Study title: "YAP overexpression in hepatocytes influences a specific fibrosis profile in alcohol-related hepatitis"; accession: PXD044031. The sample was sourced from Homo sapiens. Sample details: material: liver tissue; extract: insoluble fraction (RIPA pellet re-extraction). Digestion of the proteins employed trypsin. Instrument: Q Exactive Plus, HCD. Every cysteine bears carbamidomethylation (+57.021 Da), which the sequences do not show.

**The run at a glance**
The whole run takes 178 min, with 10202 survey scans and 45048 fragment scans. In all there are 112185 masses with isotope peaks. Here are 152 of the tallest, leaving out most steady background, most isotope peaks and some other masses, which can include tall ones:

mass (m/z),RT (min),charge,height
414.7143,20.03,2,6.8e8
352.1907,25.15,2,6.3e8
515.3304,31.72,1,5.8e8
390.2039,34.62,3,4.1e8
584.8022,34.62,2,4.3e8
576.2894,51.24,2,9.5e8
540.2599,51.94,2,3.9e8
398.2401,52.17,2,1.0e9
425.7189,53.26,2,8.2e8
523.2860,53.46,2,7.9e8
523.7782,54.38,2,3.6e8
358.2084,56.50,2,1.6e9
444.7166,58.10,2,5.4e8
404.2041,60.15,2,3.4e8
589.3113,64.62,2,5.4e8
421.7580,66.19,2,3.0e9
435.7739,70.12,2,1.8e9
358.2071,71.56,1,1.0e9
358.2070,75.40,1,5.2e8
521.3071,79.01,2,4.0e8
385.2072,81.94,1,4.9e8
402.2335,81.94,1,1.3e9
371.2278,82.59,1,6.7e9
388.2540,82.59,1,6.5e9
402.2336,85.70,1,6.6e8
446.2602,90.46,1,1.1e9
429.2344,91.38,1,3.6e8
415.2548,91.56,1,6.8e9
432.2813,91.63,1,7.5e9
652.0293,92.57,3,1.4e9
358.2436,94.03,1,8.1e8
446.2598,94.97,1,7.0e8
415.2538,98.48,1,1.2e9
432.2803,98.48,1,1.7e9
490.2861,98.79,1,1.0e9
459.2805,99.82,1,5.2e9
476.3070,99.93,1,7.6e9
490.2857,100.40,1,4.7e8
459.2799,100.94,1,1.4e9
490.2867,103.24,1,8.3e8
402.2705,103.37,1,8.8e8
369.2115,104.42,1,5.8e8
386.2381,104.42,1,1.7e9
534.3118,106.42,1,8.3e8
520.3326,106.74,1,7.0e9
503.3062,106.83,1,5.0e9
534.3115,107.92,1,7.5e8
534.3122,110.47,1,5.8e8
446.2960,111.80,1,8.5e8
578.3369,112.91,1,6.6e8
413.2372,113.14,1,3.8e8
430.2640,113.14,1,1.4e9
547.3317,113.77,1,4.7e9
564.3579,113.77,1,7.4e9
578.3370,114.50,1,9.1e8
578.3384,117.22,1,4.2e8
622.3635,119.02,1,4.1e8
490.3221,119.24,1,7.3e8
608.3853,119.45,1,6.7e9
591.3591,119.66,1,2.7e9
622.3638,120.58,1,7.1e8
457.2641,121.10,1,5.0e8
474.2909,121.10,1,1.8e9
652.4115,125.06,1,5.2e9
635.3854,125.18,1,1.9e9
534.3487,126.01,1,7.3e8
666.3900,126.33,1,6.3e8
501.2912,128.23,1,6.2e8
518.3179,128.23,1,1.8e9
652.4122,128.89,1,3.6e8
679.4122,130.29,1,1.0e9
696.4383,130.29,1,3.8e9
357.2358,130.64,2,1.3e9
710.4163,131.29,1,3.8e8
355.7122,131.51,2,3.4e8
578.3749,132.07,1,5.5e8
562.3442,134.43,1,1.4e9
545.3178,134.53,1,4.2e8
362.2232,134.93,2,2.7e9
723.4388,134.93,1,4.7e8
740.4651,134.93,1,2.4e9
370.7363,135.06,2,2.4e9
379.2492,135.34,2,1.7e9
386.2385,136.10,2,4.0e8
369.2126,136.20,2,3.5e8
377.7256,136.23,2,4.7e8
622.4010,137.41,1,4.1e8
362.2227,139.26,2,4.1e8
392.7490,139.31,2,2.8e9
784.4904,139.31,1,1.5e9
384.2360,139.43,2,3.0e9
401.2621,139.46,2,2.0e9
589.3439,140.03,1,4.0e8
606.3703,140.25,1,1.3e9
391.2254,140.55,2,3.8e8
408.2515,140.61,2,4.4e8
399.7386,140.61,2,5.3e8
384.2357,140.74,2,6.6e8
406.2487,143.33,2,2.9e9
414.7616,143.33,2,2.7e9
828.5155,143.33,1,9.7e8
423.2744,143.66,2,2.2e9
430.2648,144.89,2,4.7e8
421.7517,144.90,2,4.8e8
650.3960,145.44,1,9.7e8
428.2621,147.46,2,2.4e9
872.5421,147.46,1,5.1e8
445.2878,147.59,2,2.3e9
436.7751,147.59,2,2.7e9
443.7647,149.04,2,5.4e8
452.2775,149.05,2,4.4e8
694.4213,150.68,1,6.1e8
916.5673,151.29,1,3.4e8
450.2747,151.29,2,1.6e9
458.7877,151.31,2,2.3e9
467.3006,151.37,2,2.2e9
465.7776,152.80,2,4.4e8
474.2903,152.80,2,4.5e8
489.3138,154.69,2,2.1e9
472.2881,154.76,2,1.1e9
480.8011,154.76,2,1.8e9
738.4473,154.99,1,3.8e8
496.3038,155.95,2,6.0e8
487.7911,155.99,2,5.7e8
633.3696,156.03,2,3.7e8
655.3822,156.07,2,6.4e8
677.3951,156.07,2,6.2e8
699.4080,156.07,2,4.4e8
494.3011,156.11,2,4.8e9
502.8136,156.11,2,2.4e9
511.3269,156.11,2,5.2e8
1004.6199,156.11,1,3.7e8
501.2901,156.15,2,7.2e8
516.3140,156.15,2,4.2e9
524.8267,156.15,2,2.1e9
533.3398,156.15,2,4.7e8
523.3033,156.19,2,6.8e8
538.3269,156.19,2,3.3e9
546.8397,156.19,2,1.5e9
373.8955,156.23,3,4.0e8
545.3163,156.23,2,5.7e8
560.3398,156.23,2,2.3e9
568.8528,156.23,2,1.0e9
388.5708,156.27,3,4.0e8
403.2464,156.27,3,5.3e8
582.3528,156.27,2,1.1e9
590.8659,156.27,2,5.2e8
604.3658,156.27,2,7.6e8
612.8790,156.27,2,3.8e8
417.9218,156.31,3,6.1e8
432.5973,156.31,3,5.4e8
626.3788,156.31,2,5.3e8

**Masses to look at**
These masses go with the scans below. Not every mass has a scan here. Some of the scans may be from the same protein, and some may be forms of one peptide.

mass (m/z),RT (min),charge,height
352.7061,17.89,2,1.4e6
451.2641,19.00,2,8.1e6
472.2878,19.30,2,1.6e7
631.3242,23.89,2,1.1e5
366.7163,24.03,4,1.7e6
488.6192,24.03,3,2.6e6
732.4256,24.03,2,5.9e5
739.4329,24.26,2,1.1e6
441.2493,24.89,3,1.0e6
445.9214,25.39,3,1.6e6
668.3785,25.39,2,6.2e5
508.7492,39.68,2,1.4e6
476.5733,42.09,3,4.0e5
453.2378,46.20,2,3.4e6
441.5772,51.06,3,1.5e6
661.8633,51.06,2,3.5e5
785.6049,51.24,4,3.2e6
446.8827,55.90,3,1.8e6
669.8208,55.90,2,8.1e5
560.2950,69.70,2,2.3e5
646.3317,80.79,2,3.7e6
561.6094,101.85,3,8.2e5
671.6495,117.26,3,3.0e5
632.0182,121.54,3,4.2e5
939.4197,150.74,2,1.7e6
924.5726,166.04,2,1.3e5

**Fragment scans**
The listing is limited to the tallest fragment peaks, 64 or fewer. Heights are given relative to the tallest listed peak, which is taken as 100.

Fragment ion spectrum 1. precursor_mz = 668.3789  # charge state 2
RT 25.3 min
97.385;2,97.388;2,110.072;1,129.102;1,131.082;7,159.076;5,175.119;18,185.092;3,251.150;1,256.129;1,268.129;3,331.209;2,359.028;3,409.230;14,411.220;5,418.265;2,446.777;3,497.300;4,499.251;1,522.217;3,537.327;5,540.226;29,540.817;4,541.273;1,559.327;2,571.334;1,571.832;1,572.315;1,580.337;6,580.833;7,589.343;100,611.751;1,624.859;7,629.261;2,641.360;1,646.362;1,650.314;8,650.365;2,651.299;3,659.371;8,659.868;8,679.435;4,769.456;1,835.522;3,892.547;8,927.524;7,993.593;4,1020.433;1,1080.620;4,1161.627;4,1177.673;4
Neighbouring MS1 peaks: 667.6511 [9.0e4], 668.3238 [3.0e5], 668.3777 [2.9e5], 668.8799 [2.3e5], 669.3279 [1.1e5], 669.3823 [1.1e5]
Assignment: SAPSTGGVK[Methyl]KPHR (very likely)
From: Histone H3.3 (H3-3A, P84243)
Peak assignments:
97.385;2 (?),97.388;2 (?),110.072;1 (immonium H),129.102;1 (?),131.082;7 (a2),159.076;5 (b2),175.119;18 (y1),185.092;3 (internal PS),251.150;1 (?),256.129;1 (b3),268.129;3 (?),331.209;2 (?),359.028;3 (?),409.230;14 (y3),411.220;5 (?),418.265;2 (y7^2+),446.777;3 (y8^2+),497.300;4 (y9^2+),499.251;1 (internal PSTGGV),522.217;3 (?),537.327;5 (y4),540.226;29 (?),540.817;4 (y10^2+),541.273;1 (?),559.327;2 (?),571.334;1 (?),571.832;1 (?),572.315;1 (b12-H2O^2+),580.337;6 (y11-H2O^2+),580.833;7 (y11-NH3^2+),589.343;100 (y11^2+),611.751;1 (?),624.859;7 (y12^2+),629.261;2 (?),641.360;1 (?),646.362;1 (?),650.314;8 (?),650.365;2 (?),651.299;3 (?),659.371;8 (precursor-H2O^2+),659.868;8 (precursor-NH3^2+),679.435;4 (y5),769.456;1 (?),835.522;3 (y7),892.547;8 (y8),927.524;7 (b10),993.593;4 (y9),1020.433;1 (?),1080.620;4 (y10),1161.627;4 (b12),1177.673;4 (y11)

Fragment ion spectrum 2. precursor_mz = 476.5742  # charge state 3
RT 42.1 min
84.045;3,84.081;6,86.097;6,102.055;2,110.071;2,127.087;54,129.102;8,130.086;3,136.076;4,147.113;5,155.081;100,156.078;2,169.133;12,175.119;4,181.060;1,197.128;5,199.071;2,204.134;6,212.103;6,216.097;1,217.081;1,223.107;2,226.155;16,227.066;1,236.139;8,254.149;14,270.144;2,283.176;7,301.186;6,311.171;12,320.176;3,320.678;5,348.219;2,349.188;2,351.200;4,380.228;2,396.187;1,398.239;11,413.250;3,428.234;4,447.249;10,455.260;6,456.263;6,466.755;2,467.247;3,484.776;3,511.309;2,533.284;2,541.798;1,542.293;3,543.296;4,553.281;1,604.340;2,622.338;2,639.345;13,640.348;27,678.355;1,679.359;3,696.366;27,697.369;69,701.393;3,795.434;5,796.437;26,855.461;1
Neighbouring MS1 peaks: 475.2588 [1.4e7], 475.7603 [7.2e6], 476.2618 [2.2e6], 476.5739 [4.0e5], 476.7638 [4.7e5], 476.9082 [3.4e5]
Assignment: EDTNLCAIHAKR (likely)
From: Histone H3.3 (H3-3A, P84243) (or a close relative), if the peptide is right
Peak assignments:
84.045;3 (immonium E-H2O),84.081;6 (immonium K-NH3),86.097;6 (immonium L/I),102.055;2 (a1),110.071;2 (immonium H),127.087;54 (?),129.102;8 (?),130.086;3 (?),136.076;4 (?),147.113;5 (?),155.081;100 (?),156.078;2 (?),169.133;12 (?),175.119;4 (y1),181.060;1 (?),197.128;5 (?),199.071;2 (?),204.134;6 (?),212.103;6 (?),216.097;1 (?),217.081;1 (a2),223.107;2 (?),226.155;16 (?),227.066;1 (b2-H2O),236.139;8 (?),254.149;14 (?),270.144;2 (?),283.176;7 (?),301.186;6 (?),311.171;12 (?),320.176;3 (?),320.678;5 (?),348.219;2 (y6^2+),349.188;2 (?),351.200;4 (?),380.228;2 (?),396.187;1 (?),398.239;11 (?),413.250;3 (?),428.234;4 (y7^2+),447.249;10 (?),455.260;6 (?),456.263;6 (?),466.755;2 (?),467.247;3 (?),484.776;3 (y8^2+),511.309;2 (y4),533.284;2 (y9-NH3^2+),541.798;1 (y9^2+),542.293;3 (?),543.296;4 (?),553.281;1 (?),604.340;2 (?),622.338;2 (?),639.345;13 (?),640.348;27 (?),678.355;1 (?),679.359;3 (?),696.366;27 (?),697.369;69 (?),701.393;3 (?),795.434;5 (?),796.437;26 (?),855.461;1 (y7)

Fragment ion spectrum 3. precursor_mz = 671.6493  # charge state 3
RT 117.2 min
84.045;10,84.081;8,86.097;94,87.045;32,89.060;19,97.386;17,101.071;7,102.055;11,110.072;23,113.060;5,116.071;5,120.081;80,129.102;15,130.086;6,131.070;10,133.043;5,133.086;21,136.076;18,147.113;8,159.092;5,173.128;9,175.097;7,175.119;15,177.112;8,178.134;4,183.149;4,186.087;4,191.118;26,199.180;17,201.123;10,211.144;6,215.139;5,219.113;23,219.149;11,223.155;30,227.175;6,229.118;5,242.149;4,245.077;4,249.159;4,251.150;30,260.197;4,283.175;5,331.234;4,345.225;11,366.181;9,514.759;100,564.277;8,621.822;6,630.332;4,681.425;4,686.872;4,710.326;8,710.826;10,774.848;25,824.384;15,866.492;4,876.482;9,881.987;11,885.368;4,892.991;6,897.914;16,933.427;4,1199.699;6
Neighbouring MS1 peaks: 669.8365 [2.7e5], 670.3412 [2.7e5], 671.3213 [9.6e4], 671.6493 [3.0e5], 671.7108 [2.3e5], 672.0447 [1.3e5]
Assignment: FAFVEFEDPRDAEDAVR (near certain)
From: Serine/arginine-rich splicing factor 7 (SRSF7, Q16629)
Peak assignments:
84.045;10 (immonium E-H2O),84.081;8 (?),86.097;94 (?),87.045;32 (?),89.060;19 (?),97.386;17 (?),101.071;7 (?),102.055;11 (immonium E),110.072;23 (?),113.060;5 (?),116.071;5 (?),120.081;80 (immonium F),129.102;15 (?),130.086;6 (?),131.070;10 (?),133.043;5 (?),133.086;21 (?),136.076;18 (?),147.113;8 (?),159.092;5 (?),173.128;9 (?),175.097;7 (?),175.119;15 (y1),177.112;8 (?),178.134;4 (?),183.149;4 (?),186.087;4 (?),191.118;26 (a2),199.180;17 (?),201.123;10 (?),211.144;6 (?),215.139;5 (?),219.113;23 (b2),219.149;11 (?),223.155;30 (?),227.175;6 (?),229.118;5 (?),242.149;4 (?),245.077;4 (?),249.159;4 (?),251.150;30 (?),260.197;4 (?),283.175;5 (?),331.234;4 (?),345.225;11 (y3),366.181;9 (b3),514.759;100 (y9^2+),564.277;8 (?),621.822;6 (?),630.332;4 (?),681.425;4 (?),686.872;4 (?),710.326;8 (y12^2+),710.826;10 (y12^2+ isotope),774.848;25 (y13^2+),824.384;15 (y14^2+),866.492;4 (?),876.482;9 (?),881.987;11 (?),885.368;4 (?),892.991;6 (?),897.914;16 (y15^2+),933.427;4 (y16^2+),1199.699;6 (?)

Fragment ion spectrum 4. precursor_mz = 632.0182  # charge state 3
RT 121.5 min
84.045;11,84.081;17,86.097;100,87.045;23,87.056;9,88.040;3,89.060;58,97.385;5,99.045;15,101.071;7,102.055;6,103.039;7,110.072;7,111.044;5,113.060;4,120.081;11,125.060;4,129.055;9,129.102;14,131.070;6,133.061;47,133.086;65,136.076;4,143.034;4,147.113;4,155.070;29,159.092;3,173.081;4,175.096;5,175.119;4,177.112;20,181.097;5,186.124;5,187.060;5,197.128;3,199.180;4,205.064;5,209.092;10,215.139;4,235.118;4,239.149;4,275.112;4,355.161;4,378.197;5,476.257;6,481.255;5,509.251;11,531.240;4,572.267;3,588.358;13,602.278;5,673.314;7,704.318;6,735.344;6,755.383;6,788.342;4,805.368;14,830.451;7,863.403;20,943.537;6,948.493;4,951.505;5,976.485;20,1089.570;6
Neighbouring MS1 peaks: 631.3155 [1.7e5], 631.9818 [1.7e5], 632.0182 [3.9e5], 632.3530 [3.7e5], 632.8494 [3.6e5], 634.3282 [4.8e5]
Assignment: [Gln->pyro-Glu]-QPPPLKWLPVGPHIM[Oxidation]GK (very likely)
From: Thiol S-methyltransferase TMT1B (TMT1B, Q6UX53)
Peak assignments:
84.045;11 (a1),84.081;17 (immonium K-NH3),86.097;100 (immonium L/I),87.045;23 (?),87.056;9 (?),88.040;3 (?),89.060;58 (?),97.385;5 (?),99.045;15 (?),101.071;7 (immonium Q),102.055;6 (?),103.039;7 (?),110.072;7 (immonium H),111.044;5 (?),113.060;4 (?),120.081;11 (?),125.060;4 (?),129.055;9 (?),129.102;14 (y1-H2O),131.070;6 (?),133.061;47 (?),133.086;65 (?),136.076;4 (?),143.034;4 (?),147.113;4 (y1),155.070;29 (?),159.092;3 (immonium W),173.081;4 (?),175.096;5 (?),175.119;4 (?),177.112;20 (?),181.097;5 (a2),186.124;5 (y2-H2O),187.060;5 (?),197.128;3 (?),199.180;4 (?),205.064;5 (?),209.092;10 (b2),215.139;4 (?),235.118;4 (?),239.149;4 (?),275.112;4 (?),355.161;4 (?),378.197;5 (y7^2+),476.257;6 (y9^2+),481.255;5 (?),509.251;11 (?),531.240;4 (?),572.267;3 (?),588.358;13 (?),602.278;5 (?),673.314;7 (?),704.318;6 (?),735.344;6 (?),755.383;6 (y7),788.342;4 (?),805.368;14 (?),830.451;7 (b7),863.403;20 (?),943.537;6 (b8),948.493;4 (?),951.505;5 (y9),976.485;20 (?),1089.570;6 (?)

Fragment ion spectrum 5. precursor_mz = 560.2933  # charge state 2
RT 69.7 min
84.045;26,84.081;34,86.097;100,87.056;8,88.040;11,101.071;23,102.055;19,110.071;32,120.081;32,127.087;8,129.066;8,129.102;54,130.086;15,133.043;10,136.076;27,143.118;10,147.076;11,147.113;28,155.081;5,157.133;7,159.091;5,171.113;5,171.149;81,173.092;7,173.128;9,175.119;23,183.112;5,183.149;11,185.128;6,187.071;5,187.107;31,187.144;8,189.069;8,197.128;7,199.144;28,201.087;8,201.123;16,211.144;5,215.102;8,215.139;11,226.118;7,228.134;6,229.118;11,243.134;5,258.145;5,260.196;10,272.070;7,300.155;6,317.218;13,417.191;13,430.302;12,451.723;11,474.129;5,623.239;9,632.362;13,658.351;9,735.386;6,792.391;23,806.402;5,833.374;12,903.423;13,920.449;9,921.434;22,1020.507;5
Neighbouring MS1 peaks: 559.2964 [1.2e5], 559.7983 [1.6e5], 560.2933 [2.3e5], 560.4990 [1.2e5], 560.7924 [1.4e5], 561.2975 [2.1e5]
Assignment: VVQ[Deamidated]CSDLGLK (likely); or VVQCSDLGLK picked at isotope +1 (long shot)
From: Biglycan (BGN, P21810)
Peak assignments (top candidate):
84.045;26 (?),84.081;34 (immonium K-NH3),86.097;100 (immonium L/I),87.056;8 (?),88.040;11 (immonium D),101.071;23 (?),102.055;19 (?),110.071;32 (?),120.081;32 (?),127.087;8 (?),129.066;8 (?),129.102;54 (y1-H2O),130.086;15 (y1-NH3),133.043;10 (immonium C(cam)),136.076;27 (?),143.118;10 (?),147.076;11 (?),147.113;28 (y1),155.081;5 (?),157.133;7 (?),159.091;5 (?),171.113;5 (?),171.149;81 (a2),173.092;7 (?),173.128;9 (?),175.119;23 (?),183.112;5 (?),183.149;11 (?),185.128;6 (?),187.071;5 (?),187.107;31 (?),187.144;8 (?),189.069;8 (?),197.128;7 (?),199.144;28 (b2),201.087;8 (?),201.123;16 (?),211.144;5 (?),215.102;8 (?),215.139;11 (?),226.118;7 (?),228.134;6 (?),229.118;11 (?),243.134;5 (?),258.145;5 (?),260.196;10 (y2),272.070;7 (?),300.155;6 (?),317.218;13 (y3),417.191;13 (?),430.302;12 (y4),451.723;11 (?),474.129;5 (?),623.239;9 (?),632.362;13 (y6),658.351;9 (?),735.386;6 (?),792.391;23 (y7),806.402;5 (?),833.374;12 (?),903.423;13 (y8-H2O),920.449;9 (?),921.434;22 (y8),1020.507;5 (y9)

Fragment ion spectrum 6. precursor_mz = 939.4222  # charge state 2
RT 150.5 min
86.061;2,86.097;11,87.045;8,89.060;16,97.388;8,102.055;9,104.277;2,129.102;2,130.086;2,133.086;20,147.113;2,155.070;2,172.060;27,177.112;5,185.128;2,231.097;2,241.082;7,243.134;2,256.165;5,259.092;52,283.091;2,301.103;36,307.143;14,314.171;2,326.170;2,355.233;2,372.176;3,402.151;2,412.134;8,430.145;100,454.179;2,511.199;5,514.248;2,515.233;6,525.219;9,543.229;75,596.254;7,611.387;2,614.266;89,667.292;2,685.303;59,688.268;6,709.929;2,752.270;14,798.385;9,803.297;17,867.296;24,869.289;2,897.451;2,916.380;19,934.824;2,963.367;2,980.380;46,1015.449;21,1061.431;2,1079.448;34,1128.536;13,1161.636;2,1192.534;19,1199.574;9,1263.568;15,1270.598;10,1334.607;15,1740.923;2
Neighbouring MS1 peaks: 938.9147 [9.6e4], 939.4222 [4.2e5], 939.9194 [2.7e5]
Assignment: none found

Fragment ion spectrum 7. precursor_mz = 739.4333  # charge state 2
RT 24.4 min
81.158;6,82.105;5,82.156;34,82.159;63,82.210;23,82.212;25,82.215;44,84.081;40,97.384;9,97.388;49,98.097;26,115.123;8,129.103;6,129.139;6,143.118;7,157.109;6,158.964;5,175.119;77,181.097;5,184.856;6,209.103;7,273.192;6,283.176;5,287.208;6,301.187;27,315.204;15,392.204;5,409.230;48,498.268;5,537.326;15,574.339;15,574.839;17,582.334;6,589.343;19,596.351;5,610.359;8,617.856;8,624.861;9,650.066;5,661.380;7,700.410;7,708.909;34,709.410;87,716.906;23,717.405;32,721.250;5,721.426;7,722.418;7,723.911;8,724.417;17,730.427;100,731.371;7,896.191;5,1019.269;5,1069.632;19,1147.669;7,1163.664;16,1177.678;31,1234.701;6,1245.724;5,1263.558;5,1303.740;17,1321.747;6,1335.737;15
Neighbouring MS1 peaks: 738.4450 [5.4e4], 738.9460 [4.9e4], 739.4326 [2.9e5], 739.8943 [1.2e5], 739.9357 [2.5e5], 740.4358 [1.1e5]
Assignment: [Dimethyl]-KSAPSTGGVKKPHR (long shot); or K[Dimethyl]SAPSTGGVKKPHR (long shot)
From: Histone H3.3 (H3-3A, P84243), if the peptide is right
Peak assignments (top candidate):
81.158;6 (?),82.105;5 (?),82.156;34 (?),82.159;63 (?),82.210;23 (?),82.212;25 (?),82.215;44 (?),84.081;40 (immonium K-NH3),97.384;9 (?),97.388;49 (?),98.097;26 (?),115.123;8 (?),129.103;6 (?),129.139;6 (a1),143.118;7 (?),157.109;6 (y1-H2O),158.964;5 (?),175.119;77 (y1),181.097;5 (?),184.856;6 (?),209.103;7 (?),273.192;6 (?),283.176;5 (?),287.208;6 (a3),301.187;27 (?),315.204;15 (b3),392.204;5 (y3-NH3),409.230;48 (y3),498.268;5 (?),537.326;15 (y4),574.339;15 (?),574.839;17 (b12-H2O^2+),582.334;6 (y11^2+),589.343;19 (?),596.351;5 (?),610.359;8 (?),617.856;8 (y12^2+),624.861;9 (?),650.066;5 (?),661.380;7 (y13^2+),700.410;7 (?),708.909;34 (?),709.410;87 (?),716.906;23 (?),717.405;32 (?),721.250;5 (?),721.426;7 (?),722.418;7 (?),723.911;8 (?),724.417;17 (?),730.427;100 (precursor-H2O^2+),731.371;7 (?),896.191;5 (?),1019.269;5 (?),1069.632;19 (b11),1147.669;7 (?),1163.664;16 (y11),1177.678;31 (?),1234.701;6 (y12),1245.724;5 (?),1263.558;5 (?),1303.740;17 (b13),1321.747;6 (y13),1335.737;15 (?)

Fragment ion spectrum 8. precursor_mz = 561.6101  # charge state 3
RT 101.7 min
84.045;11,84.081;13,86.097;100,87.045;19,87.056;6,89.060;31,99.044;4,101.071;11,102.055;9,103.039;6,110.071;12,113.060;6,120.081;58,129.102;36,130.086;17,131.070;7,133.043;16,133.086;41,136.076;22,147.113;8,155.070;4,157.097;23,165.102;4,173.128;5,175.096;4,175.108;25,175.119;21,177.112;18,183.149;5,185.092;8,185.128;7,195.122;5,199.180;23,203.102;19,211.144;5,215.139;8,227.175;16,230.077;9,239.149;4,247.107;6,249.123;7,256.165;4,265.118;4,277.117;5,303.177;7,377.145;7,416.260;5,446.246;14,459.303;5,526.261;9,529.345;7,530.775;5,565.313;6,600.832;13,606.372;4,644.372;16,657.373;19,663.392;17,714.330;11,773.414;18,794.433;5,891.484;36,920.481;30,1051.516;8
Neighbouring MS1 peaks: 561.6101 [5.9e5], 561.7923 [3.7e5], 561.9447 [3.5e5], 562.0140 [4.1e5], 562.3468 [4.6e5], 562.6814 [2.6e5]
Assignment: VGVNDFCPMGFGVKR (near certain)
From: Biglycan (BGN, P21810)
Peak assignments:
84.045;11 (?),84.081;13 (immonium K-NH3),86.097;100 (?),87.045;19 (?),87.056;6 (immonium N),89.060;31 (?),99.044;4 (?),101.071;11 (?),102.055;9 (?),103.039;6 (?),110.071;12 (?),113.060;6 (?),120.081;58 (immonium F),129.102;36 (a2),130.086;17 (?),131.070;7 (?),133.043;16 (immonium C(cam)),133.086;41 (?),136.076;22 (?),147.113;8 (?),155.070;4 (?),157.097;23 (b2),165.102;4 (?),173.128;5 (?),175.096;4 (?),175.108;25 (?),175.119;21 (y1),177.112;18 (?),183.149;5 (?),185.092;8 (?),185.128;7 (?),195.122;5 (?),199.180;23 (?),203.102;19 (?),211.144;5 (?),215.139;8 (?),227.175;16 (?),230.077;9 (?),239.149;4 (?),247.107;6 (?),249.123;7 (?),256.165;4 (b3),265.118;4 (?),277.117;5 (?),303.177;7 (?),377.145;7 (internal NDF),416.260;5 (?),446.246;14 (y8^2+),459.303;5 (y4),526.261;9 (y9^2+),529.345;7 (?),530.775;5 (?),565.313;6 (?),600.832;13 (?),606.372;4 (y5),644.372;16 (?),657.373;19 (?),663.392;17 (y6),714.330;11 (y12^2+),773.414;18 (?),794.433;5 (y7),891.484;36 (y8),920.481;30 (?),1051.516;8 (y9)

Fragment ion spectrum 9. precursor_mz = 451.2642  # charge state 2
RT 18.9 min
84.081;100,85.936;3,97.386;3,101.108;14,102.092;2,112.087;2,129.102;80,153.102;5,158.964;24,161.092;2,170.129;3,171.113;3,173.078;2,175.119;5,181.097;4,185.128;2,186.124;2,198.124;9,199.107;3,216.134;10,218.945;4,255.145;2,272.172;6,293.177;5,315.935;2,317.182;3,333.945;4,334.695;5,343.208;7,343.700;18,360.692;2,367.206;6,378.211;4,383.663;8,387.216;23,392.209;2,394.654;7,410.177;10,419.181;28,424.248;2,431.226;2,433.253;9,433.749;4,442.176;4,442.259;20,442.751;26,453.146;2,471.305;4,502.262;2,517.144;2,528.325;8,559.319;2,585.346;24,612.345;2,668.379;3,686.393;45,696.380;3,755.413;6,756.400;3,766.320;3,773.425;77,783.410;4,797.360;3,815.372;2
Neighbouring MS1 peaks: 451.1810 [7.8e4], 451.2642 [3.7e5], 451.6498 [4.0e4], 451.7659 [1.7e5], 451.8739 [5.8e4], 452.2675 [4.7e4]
Assignment: KSTGGKAPR (near certain)
From: Histone H3.3 (H3-3A, P84243) (or a close relative)
Peak assignments:
84.081;100 (immonium K-NH3),85.936;3 (?),97.386;3 (?),101.108;14 (a1),102.092;2 (?),112.087;2 (immonium R-NH3),129.102;80 (?),153.102;5 (?),158.964;24 (?),161.092;2 (?),170.129;3 (?),171.113;3 (?),173.078;2 (?),175.119;5 (y1),181.097;4 (?),185.128;2 (?),186.124;2 (internal GK),198.124;9 (b2-H2O),199.107;3 (b2-NH3),216.134;10 (b2),218.945;4 (?),255.145;2 (y2-NH3),272.172;6 (y2),293.177;5 (y6^2+),315.935;2 (?),317.182;3 (b3),333.945;4 (?),334.695;5 (y7-H2O^2+),343.208;7 (y3),343.700;18 (y7^2+),360.692;2 (?),367.206;6 (?),378.211;4 (y8-H2O^2+),383.663;8 (?),387.216;23 (y8^2+),392.209;2 (?),394.654;7 (?),410.177;10 (?),419.181;28 (?),424.248;2 (?),431.226;2 (b5),433.253;9 (?),433.749;4 (?),442.176;4 (?),442.259;20 (precursor-H2O^2+),442.751;26 (precursor-NH3^2+),453.146;2 (?),471.305;4 (y4),502.262;2 (?),517.144;2 (?),528.325;8 (y5),559.319;2 (b6),585.346;24 (y6),612.345;2 (b7-H2O),668.379;3 (y7-H2O),686.393;45 (y7),696.380;3 (?),755.413;6 (y8-H2O),756.400;3 (y8-NH3),766.320;3 (?),773.425;77 (y8),783.410;4 (?),797.360;3 (?),815.372;2 (?)

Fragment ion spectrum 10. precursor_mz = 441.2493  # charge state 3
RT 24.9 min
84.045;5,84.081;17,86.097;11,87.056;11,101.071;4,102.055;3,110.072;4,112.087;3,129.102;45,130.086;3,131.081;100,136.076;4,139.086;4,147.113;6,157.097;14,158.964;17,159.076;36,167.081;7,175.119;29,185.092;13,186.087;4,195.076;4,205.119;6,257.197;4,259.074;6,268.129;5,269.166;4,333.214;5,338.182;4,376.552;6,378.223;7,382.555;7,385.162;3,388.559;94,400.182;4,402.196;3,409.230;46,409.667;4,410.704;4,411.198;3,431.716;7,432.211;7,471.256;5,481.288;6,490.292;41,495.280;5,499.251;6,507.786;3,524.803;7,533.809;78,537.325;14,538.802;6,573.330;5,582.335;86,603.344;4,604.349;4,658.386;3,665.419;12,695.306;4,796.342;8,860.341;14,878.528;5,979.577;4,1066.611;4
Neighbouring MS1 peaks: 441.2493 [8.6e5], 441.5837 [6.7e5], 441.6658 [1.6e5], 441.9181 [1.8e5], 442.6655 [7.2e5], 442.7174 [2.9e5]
Compared with scan 1, the neutral mass is about 14.02 Da lighter. Shared peaks include that scan's b2, y1, y3 and y4. Shifted by that mass, divided by the ion's charge: that scan's y5 to 665.419, y8 to 878.528, y9 to 979.577, y9^2+ to 490.292, y10 to 1066.611.
Assignment: SAPSTGGVKKPHR (near certain)
From: Histone H3.3 (H3-3A, P84243)
Peak assignments:
84.045;5 (?),84.081;17 (immonium K-NH3),86.097;11 (?),87.056;11 (?),101.071;4 (?),102.055;3 (?),110.072;4 (immonium H),112.087;3 (immonium R-NH3),129.102;45 (internal GV-CO),130.086;3 (?),131.081;100 (a2),136.076;4 (?),139.086;4 (?),147.113;6 (?),157.097;14 (internal GV),158.964;17 (?),159.076;36 (b2),167.081;7 (internal PS-H2O),175.119;29 (y1),185.092;13 (internal PS),186.087;4 (?),195.076;4 (?),205.119;6 (y3^2+),257.197;4 (internal KK),259.074;6 (?),268.129;5 (?),269.166;4 (y4^2+),333.214;5 (y5^2+),338.182;4 (?),376.552;6 (?),378.223;7 (?),382.555;7 (?),385.162;3 (?),388.559;94 (y11^3+),400.182;4 (internal PSTGG),402.196;3 (?),409.230;46 (y3),409.667;4 (?),410.704;4 (?),411.198;3 (?),431.716;7 (?),432.211;7 (?),471.256;5 (?),481.288;6 (y9-H2O^2+),490.292;41 (y9^2+),495.280;5 (?),499.251;6 (internal PSTGGV),507.786;3 (?),524.803;7 (y10-H2O^2+),533.809;78 (y10^2+),537.325;14 (y4),538.802;6 (?),573.330;5 (y11-H2O^2+),582.335;86 (y11^2+),603.344;4 (?),604.349;4 (?),658.386;3 (?),665.419;12 (y5),695.306;4 (?),796.342;8 (?),860.341;14 (?),878.528;5 (y8),979.577;4 (y9),1066.611;4 (y10)

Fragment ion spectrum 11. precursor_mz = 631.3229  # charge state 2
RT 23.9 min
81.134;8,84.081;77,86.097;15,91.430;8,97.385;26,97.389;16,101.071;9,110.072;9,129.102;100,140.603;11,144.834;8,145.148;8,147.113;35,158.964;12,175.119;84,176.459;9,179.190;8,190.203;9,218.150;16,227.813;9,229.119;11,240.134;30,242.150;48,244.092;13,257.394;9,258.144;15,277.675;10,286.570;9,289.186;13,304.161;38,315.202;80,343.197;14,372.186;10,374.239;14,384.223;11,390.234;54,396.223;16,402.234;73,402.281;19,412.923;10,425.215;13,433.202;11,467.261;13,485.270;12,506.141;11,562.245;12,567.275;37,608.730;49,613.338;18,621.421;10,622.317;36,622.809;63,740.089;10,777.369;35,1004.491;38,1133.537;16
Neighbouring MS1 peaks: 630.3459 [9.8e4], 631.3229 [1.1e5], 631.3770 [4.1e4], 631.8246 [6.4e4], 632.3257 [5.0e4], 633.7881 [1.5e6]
Assignment: KENISKEEER (near certain)
From: Iron-sulfur clusters transporter ABCB7, mitochondrial (ABCB7, O75027)
Peak assignments:
81.134;8 (?),84.081;77 (immonium K-NH3),86.097;15 (immonium L/I),91.430;8 (?),97.385;26 (?),97.389;16 (?),101.071;9 (?),110.072;9 (?),129.102;100 (?),140.603;11 (?),144.834;8 (?),145.148;8 (?),147.113;35 (?),158.964;12 (?),175.119;84 (y1),176.459;9 (?),179.190;8 (?),190.203;9 (?),218.150;16 (?),227.813;9 (?),229.119;11 (?),240.134;30 (b2-H2O),242.150;48 (?),244.092;13 (?),257.394;9 (?),258.144;15 (b2),277.675;10 (?),286.570;9 (?),289.186;13 (?),304.161;38 (y2),315.202;80 (?),343.197;14 (?),372.186;10 (b3),374.239;14 (?),384.223;11 (?),390.234;54 (?),396.223;16 (?),402.234;73 (?),402.281;19 (?),412.923;10 (?),425.215;13 (?),433.202;11 (y3),467.261;13 (b4-H2O),485.270;12 (b4),506.141;11 (?),562.245;12 (y4),567.275;37 (y9^2+),608.730;49 (?),613.338;18 (?),621.421;10 (?),622.317;36 (precursor-H2O^2+),622.809;63 (precursor-NH3^2+),740.089;10 (?),777.369;35 (y6),1004.491;38 (y8),1133.537;16 (y9)

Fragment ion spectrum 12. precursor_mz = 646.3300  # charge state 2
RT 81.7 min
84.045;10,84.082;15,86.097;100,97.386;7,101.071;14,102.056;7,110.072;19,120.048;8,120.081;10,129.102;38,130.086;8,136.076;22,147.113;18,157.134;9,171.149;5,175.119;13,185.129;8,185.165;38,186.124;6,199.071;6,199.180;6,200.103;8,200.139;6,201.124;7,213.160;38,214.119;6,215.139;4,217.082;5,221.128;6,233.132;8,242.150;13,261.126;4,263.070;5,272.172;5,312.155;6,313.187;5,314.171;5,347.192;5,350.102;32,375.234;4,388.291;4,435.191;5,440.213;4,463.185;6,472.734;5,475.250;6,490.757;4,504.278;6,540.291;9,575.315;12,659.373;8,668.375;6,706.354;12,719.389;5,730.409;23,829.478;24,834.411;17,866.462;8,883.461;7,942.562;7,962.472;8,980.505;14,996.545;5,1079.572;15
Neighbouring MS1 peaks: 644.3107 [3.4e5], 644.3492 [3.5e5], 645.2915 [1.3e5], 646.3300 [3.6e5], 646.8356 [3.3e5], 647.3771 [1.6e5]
Assignment: SDM[Oxidation]IVAAIQAEK (near certain)
From: Histone H1.0 (H1-0, P07305)
Peak assignments:
84.045;10 (immonium E-H2O),84.082;15 (immonium K-NH3),86.097;100 (immonium L/I),97.386;7 (?),101.071;14 (immonium Q),102.056;7 (immonium E),110.072;19 (?),120.048;8 (?),120.081;10 (?),129.102;38 (y1-H2O),130.086;8 (y1-NH3),136.076;22 (?),147.113;18 (y1),157.134;9 (?),171.149;5 (?),175.119;13 (?),185.129;8 (?),185.165;38 (?),186.124;6 (?),199.071;6 (?),199.180;6 (?),200.103;8 (?),200.139;6 (?),201.124;7 (?),213.160;38 (?),214.119;6 (?),215.139;4 (?),217.082;5 (?),221.128;6 (?),233.132;8 (?),242.150;13 (internal VAA),261.126;4 (?),263.070;5 (?),272.172;5 (?),312.155;6 (?),313.187;5 (internal AIQ),314.171;5 (?),347.192;5 (y3),350.102;32 (b3),375.234;4 (?),388.291;4 (?),435.191;5 (a4),440.213;4 (?),463.185;6 (b4),472.734;5 (?),475.250;6 (y4),490.757;4 (?),504.278;6 (?),540.291;9 (?),575.315;12 (?),659.373;8 (y6),668.375;6 (?),706.354;12 (?),719.389;5 (?),730.409;23 (y7),829.478;24 (y8),834.411;17 (?),866.462;8 (?),883.461;7 (?),942.562;7 (y9),962.472;8 (?),980.505;14 (?),996.545;5 (?),1079.572;15 (?)

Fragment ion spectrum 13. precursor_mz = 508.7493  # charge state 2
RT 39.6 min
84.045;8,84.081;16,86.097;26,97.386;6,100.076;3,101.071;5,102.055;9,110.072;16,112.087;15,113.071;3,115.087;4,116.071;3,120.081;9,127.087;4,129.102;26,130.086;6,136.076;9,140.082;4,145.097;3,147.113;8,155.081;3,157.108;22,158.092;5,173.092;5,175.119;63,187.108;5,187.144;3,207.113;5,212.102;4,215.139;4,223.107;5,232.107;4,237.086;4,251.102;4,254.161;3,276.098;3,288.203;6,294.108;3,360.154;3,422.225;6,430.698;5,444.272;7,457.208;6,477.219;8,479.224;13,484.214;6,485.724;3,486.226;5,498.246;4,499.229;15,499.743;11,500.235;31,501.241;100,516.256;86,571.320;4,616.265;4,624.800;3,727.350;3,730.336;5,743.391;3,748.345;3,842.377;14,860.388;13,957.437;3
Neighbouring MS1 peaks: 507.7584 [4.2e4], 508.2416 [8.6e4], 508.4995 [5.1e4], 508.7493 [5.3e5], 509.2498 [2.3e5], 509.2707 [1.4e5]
Assignment: RPFDPNDR (near certain)
From: Serine/arginine-rich splicing factor 7 (SRSF7, Q16629)
Peak assignments:
84.045;8 (?),84.081;16 (?),86.097;26 (?),97.386;6 (?),100.076;3 (?),101.071;5 (?),102.055;9 (?),110.072;16 (?),112.087;15 (immonium R-NH3),113.071;3 (?),115.087;4 (?),116.071;3 (?),120.081;9 (immonium F),127.087;4 (?),129.102;26 (?),130.086;6 (?),136.076;9 (?),140.082;4 (?),145.097;3 (?),147.113;8 (?),155.081;3 (?),157.108;22 (y1-H2O),158.092;5 (y1-NH3),173.092;5 (?),175.119;63 (y1),187.108;5 (?),187.144;3 (?),207.113;5 (?),212.102;4 (internal PN),215.139;4 (?),223.107;5 (?),232.107;4 (?),237.086;4 (?),251.102;4 (?),254.161;3 (b2),276.098;3 (?),288.203;6 (?),294.108;3 (?),360.154;3 (internal PFD),422.225;6 (?),430.698;5 (y7^2+),444.272;7 (?),457.208;6 (internal PFDP),477.219;8 (?),479.224;13 (?),484.214;6 (y4-NH3),485.724;3 (?),486.226;5 (?),498.246;4 (b4-H2O),499.229;15 (b4-NH3),499.743;11 (precursor-H2O^2+),500.235;31 (precursor-NH3^2+),501.241;100 (y4),516.256;86 (b4),571.320;4 (?),616.265;4 (y5),624.800;3 (?),727.350;3 (b6),730.336;5 (?),743.391;3 (?),748.345;3 (?),842.377;14 (b7),860.388;13 (y7),957.437;3 (?)

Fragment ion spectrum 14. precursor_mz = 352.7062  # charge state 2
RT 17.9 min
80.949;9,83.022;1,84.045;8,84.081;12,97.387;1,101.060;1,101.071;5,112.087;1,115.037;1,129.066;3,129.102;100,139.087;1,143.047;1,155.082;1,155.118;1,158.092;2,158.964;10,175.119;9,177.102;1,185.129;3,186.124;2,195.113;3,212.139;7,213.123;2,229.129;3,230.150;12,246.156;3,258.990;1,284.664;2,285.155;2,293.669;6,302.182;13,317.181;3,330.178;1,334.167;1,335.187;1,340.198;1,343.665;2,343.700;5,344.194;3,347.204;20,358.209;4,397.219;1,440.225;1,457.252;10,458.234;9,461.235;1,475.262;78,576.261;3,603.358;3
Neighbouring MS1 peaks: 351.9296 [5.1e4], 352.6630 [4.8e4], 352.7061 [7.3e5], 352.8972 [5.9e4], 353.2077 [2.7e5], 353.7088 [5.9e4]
Assignment: no reliable match

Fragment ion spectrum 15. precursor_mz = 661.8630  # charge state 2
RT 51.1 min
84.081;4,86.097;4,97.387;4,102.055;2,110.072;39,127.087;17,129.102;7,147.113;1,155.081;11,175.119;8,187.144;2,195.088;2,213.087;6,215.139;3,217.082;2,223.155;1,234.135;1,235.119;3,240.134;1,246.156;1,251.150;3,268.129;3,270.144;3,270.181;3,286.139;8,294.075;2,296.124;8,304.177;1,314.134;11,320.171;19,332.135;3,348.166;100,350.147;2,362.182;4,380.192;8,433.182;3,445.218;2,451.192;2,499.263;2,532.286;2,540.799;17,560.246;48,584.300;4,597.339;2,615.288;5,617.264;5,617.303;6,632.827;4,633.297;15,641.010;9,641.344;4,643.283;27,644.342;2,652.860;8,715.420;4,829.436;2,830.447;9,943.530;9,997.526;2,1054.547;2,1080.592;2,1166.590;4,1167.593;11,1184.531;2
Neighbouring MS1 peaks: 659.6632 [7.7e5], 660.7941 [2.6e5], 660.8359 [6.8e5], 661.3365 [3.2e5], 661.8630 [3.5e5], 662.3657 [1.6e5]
Assignment: ELHLDNNKLAR (near certain)
From: Biglycan (BGN, P21810)
Peak assignments:
84.081;4 (immonium K-NH3),86.097;4 (immonium L/I),97.387;4 (?),102.055;2 (a1),110.072;39 (immonium H),127.087;17 (?),129.102;7 (?),147.113;1 (?),155.081;11 (?),175.119;8 (y1),187.144;2 (?),195.088;2 (?),213.087;6 (?),215.139;3 (a2),217.082;2 (?),223.155;1 (?),234.135;1 (?),235.119;3 (?),240.134;1 (?),246.156;1 (y2),251.150;3 (?),268.129;3 (?),270.144;3 (?),270.181;3 (?),286.139;8 (?),294.075;2 (?),296.124;8 (?),304.177;1 (?),314.134;11 (?),320.171;19 (?),332.135;3 (?),348.166;100 (?),350.147;2 (?),362.182;4 (b3-H2O),380.192;8 (b3),433.182;3 (?),445.218;2 (?),451.192;2 (?),499.263;2 (?),532.286;2 (y9-NH3^2+),540.799;17 (y9^2+),560.246;48 (?),584.300;4 (?),597.339;2 (y10^2+),615.288;5 (?),617.264;5 (?),617.303;6 (?),632.827;4 (?),633.297;15 (?),641.010;9 (?),641.344;4 (?),643.283;27 (?),644.342;2 (?),652.860;8 (precursor-H2O^2+),715.420;4 (y6),829.436;2 (?),830.447;9 (y7),943.530;9 (y8),997.526;2 (?),1054.547;2 (?),1080.592;2 (y9),1166.590;4 (?),1167.593;11 (?),1184.531;2 (?)

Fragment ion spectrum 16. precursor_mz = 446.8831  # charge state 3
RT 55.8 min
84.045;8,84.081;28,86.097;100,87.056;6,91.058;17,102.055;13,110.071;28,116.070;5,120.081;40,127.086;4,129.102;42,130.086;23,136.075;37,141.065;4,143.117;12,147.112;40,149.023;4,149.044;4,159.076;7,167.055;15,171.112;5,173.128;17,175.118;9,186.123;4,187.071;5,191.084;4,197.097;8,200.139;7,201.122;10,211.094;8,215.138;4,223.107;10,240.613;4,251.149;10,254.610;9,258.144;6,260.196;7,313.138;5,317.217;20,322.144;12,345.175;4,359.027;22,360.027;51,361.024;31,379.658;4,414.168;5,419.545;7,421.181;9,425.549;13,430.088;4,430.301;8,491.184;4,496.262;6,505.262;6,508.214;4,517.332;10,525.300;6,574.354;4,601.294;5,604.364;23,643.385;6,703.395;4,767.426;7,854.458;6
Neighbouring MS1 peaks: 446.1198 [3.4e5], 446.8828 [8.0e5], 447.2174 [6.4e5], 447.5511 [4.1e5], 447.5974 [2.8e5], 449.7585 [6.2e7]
Assignment: M[Oxidation]AEHSYSSLGLK (near certain)
From: Acyl-coenzyme A synthetase ACSM2B, mitochondrial (ACSM2B, Q68CK6) (or a close relative)
Peak assignments:
84.045;8 (immonium E-H2O),84.081;28 (immonium K-NH3),86.097;100 (immonium L/I),87.056;6 (?),91.058;17 (?),102.055;13 (immonium E),110.071;28 (immonium H),116.070;5 (?),120.081;40 (?),127.086;4 (?),129.102;42 (y1-H2O),130.086;23 (y1-NH3),136.075;37 (immonium Y),141.065;4 (?),143.117;12 (?),147.112;40 (y1),149.023;4 (?),149.044;4 (?),159.076;7 (?),167.055;15 (?),171.112;5 (?),173.128;17 (?),175.118;9 (?),186.123;4 (?),187.071;5 (?),191.084;4 (a2),197.097;8 (?),200.139;7 (?),201.122;10 (?),211.094;8 (?),215.138;4 (?),223.107;10 (?),240.613;4 (?),251.149;10 (?),254.610;9 (?),258.144;6 (internal SLG),260.196;7 (y2),313.138;5 (?),317.217;20 (y3),322.144;12 (?),345.175;4 (internal SSLG),359.027;22 (?),360.027;51 (?),361.024;31 (?),379.658;4 (?),414.168;5 (?),419.545;7 (?),421.181;9 (b4-CH4SO),425.549;13 (precursor-CH4SO^3+),430.088;4 (?),430.301;8 (y4),491.184;4 (?),496.262;6 (y9^2+),505.262;6 (?),508.214;4 (b5-CH4SO),517.332;10 (y5),525.300;6 (?),574.354;4 (?),601.294;5 (?),604.364;23 (y6),643.385;6 (?),703.395;4 (?),767.426;7 (y7),854.458;6 (y8)

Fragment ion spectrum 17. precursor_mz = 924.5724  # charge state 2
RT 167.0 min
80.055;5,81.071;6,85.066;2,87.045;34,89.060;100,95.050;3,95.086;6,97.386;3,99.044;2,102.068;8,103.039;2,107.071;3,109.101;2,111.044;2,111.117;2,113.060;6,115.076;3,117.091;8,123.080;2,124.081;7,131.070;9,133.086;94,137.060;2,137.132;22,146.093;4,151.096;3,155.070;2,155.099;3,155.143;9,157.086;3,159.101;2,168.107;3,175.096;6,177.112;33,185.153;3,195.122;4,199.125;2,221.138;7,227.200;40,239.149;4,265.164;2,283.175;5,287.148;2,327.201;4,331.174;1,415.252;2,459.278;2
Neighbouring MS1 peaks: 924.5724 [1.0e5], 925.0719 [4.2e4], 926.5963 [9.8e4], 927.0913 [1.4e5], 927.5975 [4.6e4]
Assignment: not identified

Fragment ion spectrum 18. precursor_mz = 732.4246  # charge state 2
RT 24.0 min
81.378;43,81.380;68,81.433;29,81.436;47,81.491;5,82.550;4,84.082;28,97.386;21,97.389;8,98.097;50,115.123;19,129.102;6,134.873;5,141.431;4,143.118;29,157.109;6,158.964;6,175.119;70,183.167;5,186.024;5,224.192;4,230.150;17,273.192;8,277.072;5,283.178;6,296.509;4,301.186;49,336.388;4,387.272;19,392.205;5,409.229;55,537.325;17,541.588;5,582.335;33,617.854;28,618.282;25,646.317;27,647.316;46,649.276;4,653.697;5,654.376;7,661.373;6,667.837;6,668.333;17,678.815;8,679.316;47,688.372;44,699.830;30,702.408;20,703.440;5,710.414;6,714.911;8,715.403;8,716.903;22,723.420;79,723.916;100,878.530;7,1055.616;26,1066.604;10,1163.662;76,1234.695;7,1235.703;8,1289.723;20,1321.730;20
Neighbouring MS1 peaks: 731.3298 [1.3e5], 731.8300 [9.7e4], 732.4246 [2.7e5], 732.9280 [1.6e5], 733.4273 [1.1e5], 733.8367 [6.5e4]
Against scan 1, this peptide measures about 128.09 Da heavier. Shared peaks include that scan's y1, y3 and y4. Moved by the same mass: that scan's b10 to 1055.616 (b11 here), b12 to 1289.723 (b13 here).
Assignment: K[Methyl]SAPSTGGVKKPHR (very likely)
From: Histone H3.3 (H3-3A, P84243)
Peak assignments:
81.378;43 (?),81.380;68 (?),81.433;29 (?),81.436;47 (?),81.491;5 (?),82.550;4 (?),84.082;28 (immonium K-NH3),97.386;21 (?),97.389;8 (?),98.097;50 (?),115.123;19 (a1),129.102;6 (?),134.873;5 (?),141.431;4 (?),143.118;29 (?),157.109;6 (y1-H2O),158.964;6 (?),175.119;70 (y1),183.167;5 (?),186.024;5 (?),224.192;4 (?),230.150;17 (b2),273.192;8 (a3),277.072;5 (?),283.178;6 (b3-H2O),296.509;4 (?),301.186;49 (b3),336.388;4 (?),387.272;19 (?),392.205;5 (y3-NH3),409.229;55 (y3),537.325;17 (y4),541.588;5 (?),582.335;33 (y11^2+),617.854;28 (y12^2+),618.282;25 (?),646.317;27 (?),647.316;46 (?),649.276;4 (?),653.697;5 (?),654.376;7 (?),661.373;6 (y13^2+),667.837;6 (?),668.333;17 (?),678.815;8 (?),679.316;47 (?),688.372;44 (?),699.830;30 (?),702.408;20 (?),703.440;5 (?),710.414;6 (?),714.911;8 (?),715.403;8 (?),716.903;22 (?),723.420;79 (precursor-H2O^2+),723.916;100 (precursor-NH3^2+),878.530;7 (y8),1055.616;26 (b11),1066.604;10 (y10),1163.662;76 (y11),1234.695;7 (y12),1235.703;8 (y12 isotope),1289.723;20 (b13),1321.730;20 (y13)

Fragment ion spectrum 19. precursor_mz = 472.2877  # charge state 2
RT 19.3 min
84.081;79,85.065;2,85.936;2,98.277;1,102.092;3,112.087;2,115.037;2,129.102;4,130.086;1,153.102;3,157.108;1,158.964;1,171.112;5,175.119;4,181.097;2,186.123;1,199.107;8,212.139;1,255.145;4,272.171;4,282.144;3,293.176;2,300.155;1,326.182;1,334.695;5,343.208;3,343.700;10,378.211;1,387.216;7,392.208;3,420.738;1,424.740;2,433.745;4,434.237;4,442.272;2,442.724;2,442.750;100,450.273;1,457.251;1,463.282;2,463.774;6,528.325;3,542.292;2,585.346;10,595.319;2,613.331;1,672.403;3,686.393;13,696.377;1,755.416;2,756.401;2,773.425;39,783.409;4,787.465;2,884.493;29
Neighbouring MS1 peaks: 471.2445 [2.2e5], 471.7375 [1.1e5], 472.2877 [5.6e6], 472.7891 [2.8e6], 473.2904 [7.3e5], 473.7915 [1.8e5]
Compared with scan 9, this peptide measures about 42.05 Da heavier. The peaks in common include that scan's y3, y5, y6, y6^2+, y7, y7^2+, y8 and y8^2+.
Assignment: K[Trimethyl]STGGKAPR (very likely)
From: Histone H3.3 (H3-3A, P84243) (or a close relative)
Peak assignments:
84.081;79 (immonium K-NH3),85.065;2 (?),85.936;2 (?),98.277;1 (?),102.092;3 (?),112.087;2 (immonium R-NH3),115.037;2 (?),129.102;4 (?),130.086;1 (?),153.102;3 (?),157.108;1 (y1-H2O),158.964;1 (?),171.112;5 (?),175.119;4 (y1),181.097;2 (?),186.123;1 (?),199.107;8 (?),212.139;1 (?),255.145;4 (y2-NH3),272.171;4 (y2),282.144;3 (?),293.176;2 (y6^2+),300.155;1 (?),326.182;1 (y3-NH3),334.695;5 (y7-H2O^2+),343.208;3 (y3),343.700;10 (y7^2+),378.211;1 (y8-H2O^2+),387.216;7 (y8^2+),392.208;3 (?),420.738;1 (?),424.740;2 (?),433.745;4 (?),434.237;4 (?),442.272;2 (?),442.724;2 (?),442.750;100 (?),450.273;1 (?),457.251;1 (?),463.282;2 (precursor-H2O^2+),463.774;6 (precursor-NH3^2+),528.325;3 (y5),542.292;2 (?),585.346;10 (y6),595.319;2 (?),613.331;1 (?),672.403;3 (b7),686.393;13 (y7),696.377;1 (?),755.416;2 (y8-H2O),756.401;2 (y8-NH3),773.425;39 (y8),783.409;4 (?),787.465;2 (?),884.493;29 (?)

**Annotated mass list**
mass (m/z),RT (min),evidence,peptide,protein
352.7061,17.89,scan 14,unknown,-
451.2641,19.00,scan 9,KSTGGKAPR,H3-3A (or a close relative)
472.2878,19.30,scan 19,K[Trimethyl]STGGKAPR,H3-3A (or a close relative)
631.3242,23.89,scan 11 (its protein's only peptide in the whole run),KENISKEEER,ABCB7 (rests on one peptide)
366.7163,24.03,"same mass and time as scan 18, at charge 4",K[Methyl]SAPSTGGVKKPHR,H3-3A
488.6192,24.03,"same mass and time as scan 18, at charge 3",K[Methyl]SAPSTGGVKKPHR,H3-3A
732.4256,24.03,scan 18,K[Methyl]SAPSTGGVKKPHR,H3-3A
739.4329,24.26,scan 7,[Dimethyl]-KSAPSTGGVKKPHR (only a guess),"H3-3A, if the peptide is right"
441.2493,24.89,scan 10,SAPSTGGVKKPHR,H3-3A
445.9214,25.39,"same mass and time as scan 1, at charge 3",SAPSTGGVK[Methyl]KPHR,H3-3A
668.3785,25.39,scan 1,SAPSTGGVK[Methyl]KPHR,H3-3A
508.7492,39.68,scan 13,RPFDPNDR,SRSF7
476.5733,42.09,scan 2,EDTNLCAIHAKR (uncertain),"H3-3A (or a close relative), if the peptide is right"
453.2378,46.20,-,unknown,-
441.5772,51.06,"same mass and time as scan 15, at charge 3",ELHLDNNKLAR,BGN
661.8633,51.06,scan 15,ELHLDNNKLAR,BGN
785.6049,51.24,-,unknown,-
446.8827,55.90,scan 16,M[Oxidation]AEHSYSSLGLK,ACSM2B (or a close relative)
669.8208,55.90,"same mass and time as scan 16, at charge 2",M[Oxidation]AEHSYSSLGLK,ACSM2B (or a close relative)
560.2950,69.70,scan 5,VVQ[Deamidated]CSDLGLK (uncertain),BGN
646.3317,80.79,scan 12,SDM[Oxidation]IVAAIQAEK,H1-0
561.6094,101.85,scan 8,VGVNDFCPMGFGVKR,BGN
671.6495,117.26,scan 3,FAFVEFEDPRDAEDAVR,SRSF7
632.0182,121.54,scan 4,[Gln->pyro-Glu]-QPPPLKWLPVGPHIM[Oxidation]GK,TMT1B
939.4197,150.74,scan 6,unknown,-
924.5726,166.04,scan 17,unknown,-

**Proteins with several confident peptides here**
- Scans 1, 9, 10, 18 and 19: 3 peptides of Histone H3.3 (H3-3A, P84243). These scans cover residues 10-18 and 28-41 of its 136 residues. 1 of the peptides could also come from a close relative. Scans 2 and 7 may belong here too.
- Scans 3 and 13: 2 peptides of Serine/arginine-rich splicing factor 7 (SRSF7, Q16629). These scans cover residues 49-65 and 98-105 of its 238 residues.
- Scans 5, 8 and 15: 3 peptides of Biglycan (BGN, P21810). These scans cover residues 73-82, 281-291 and 315-329 of its 368 residues.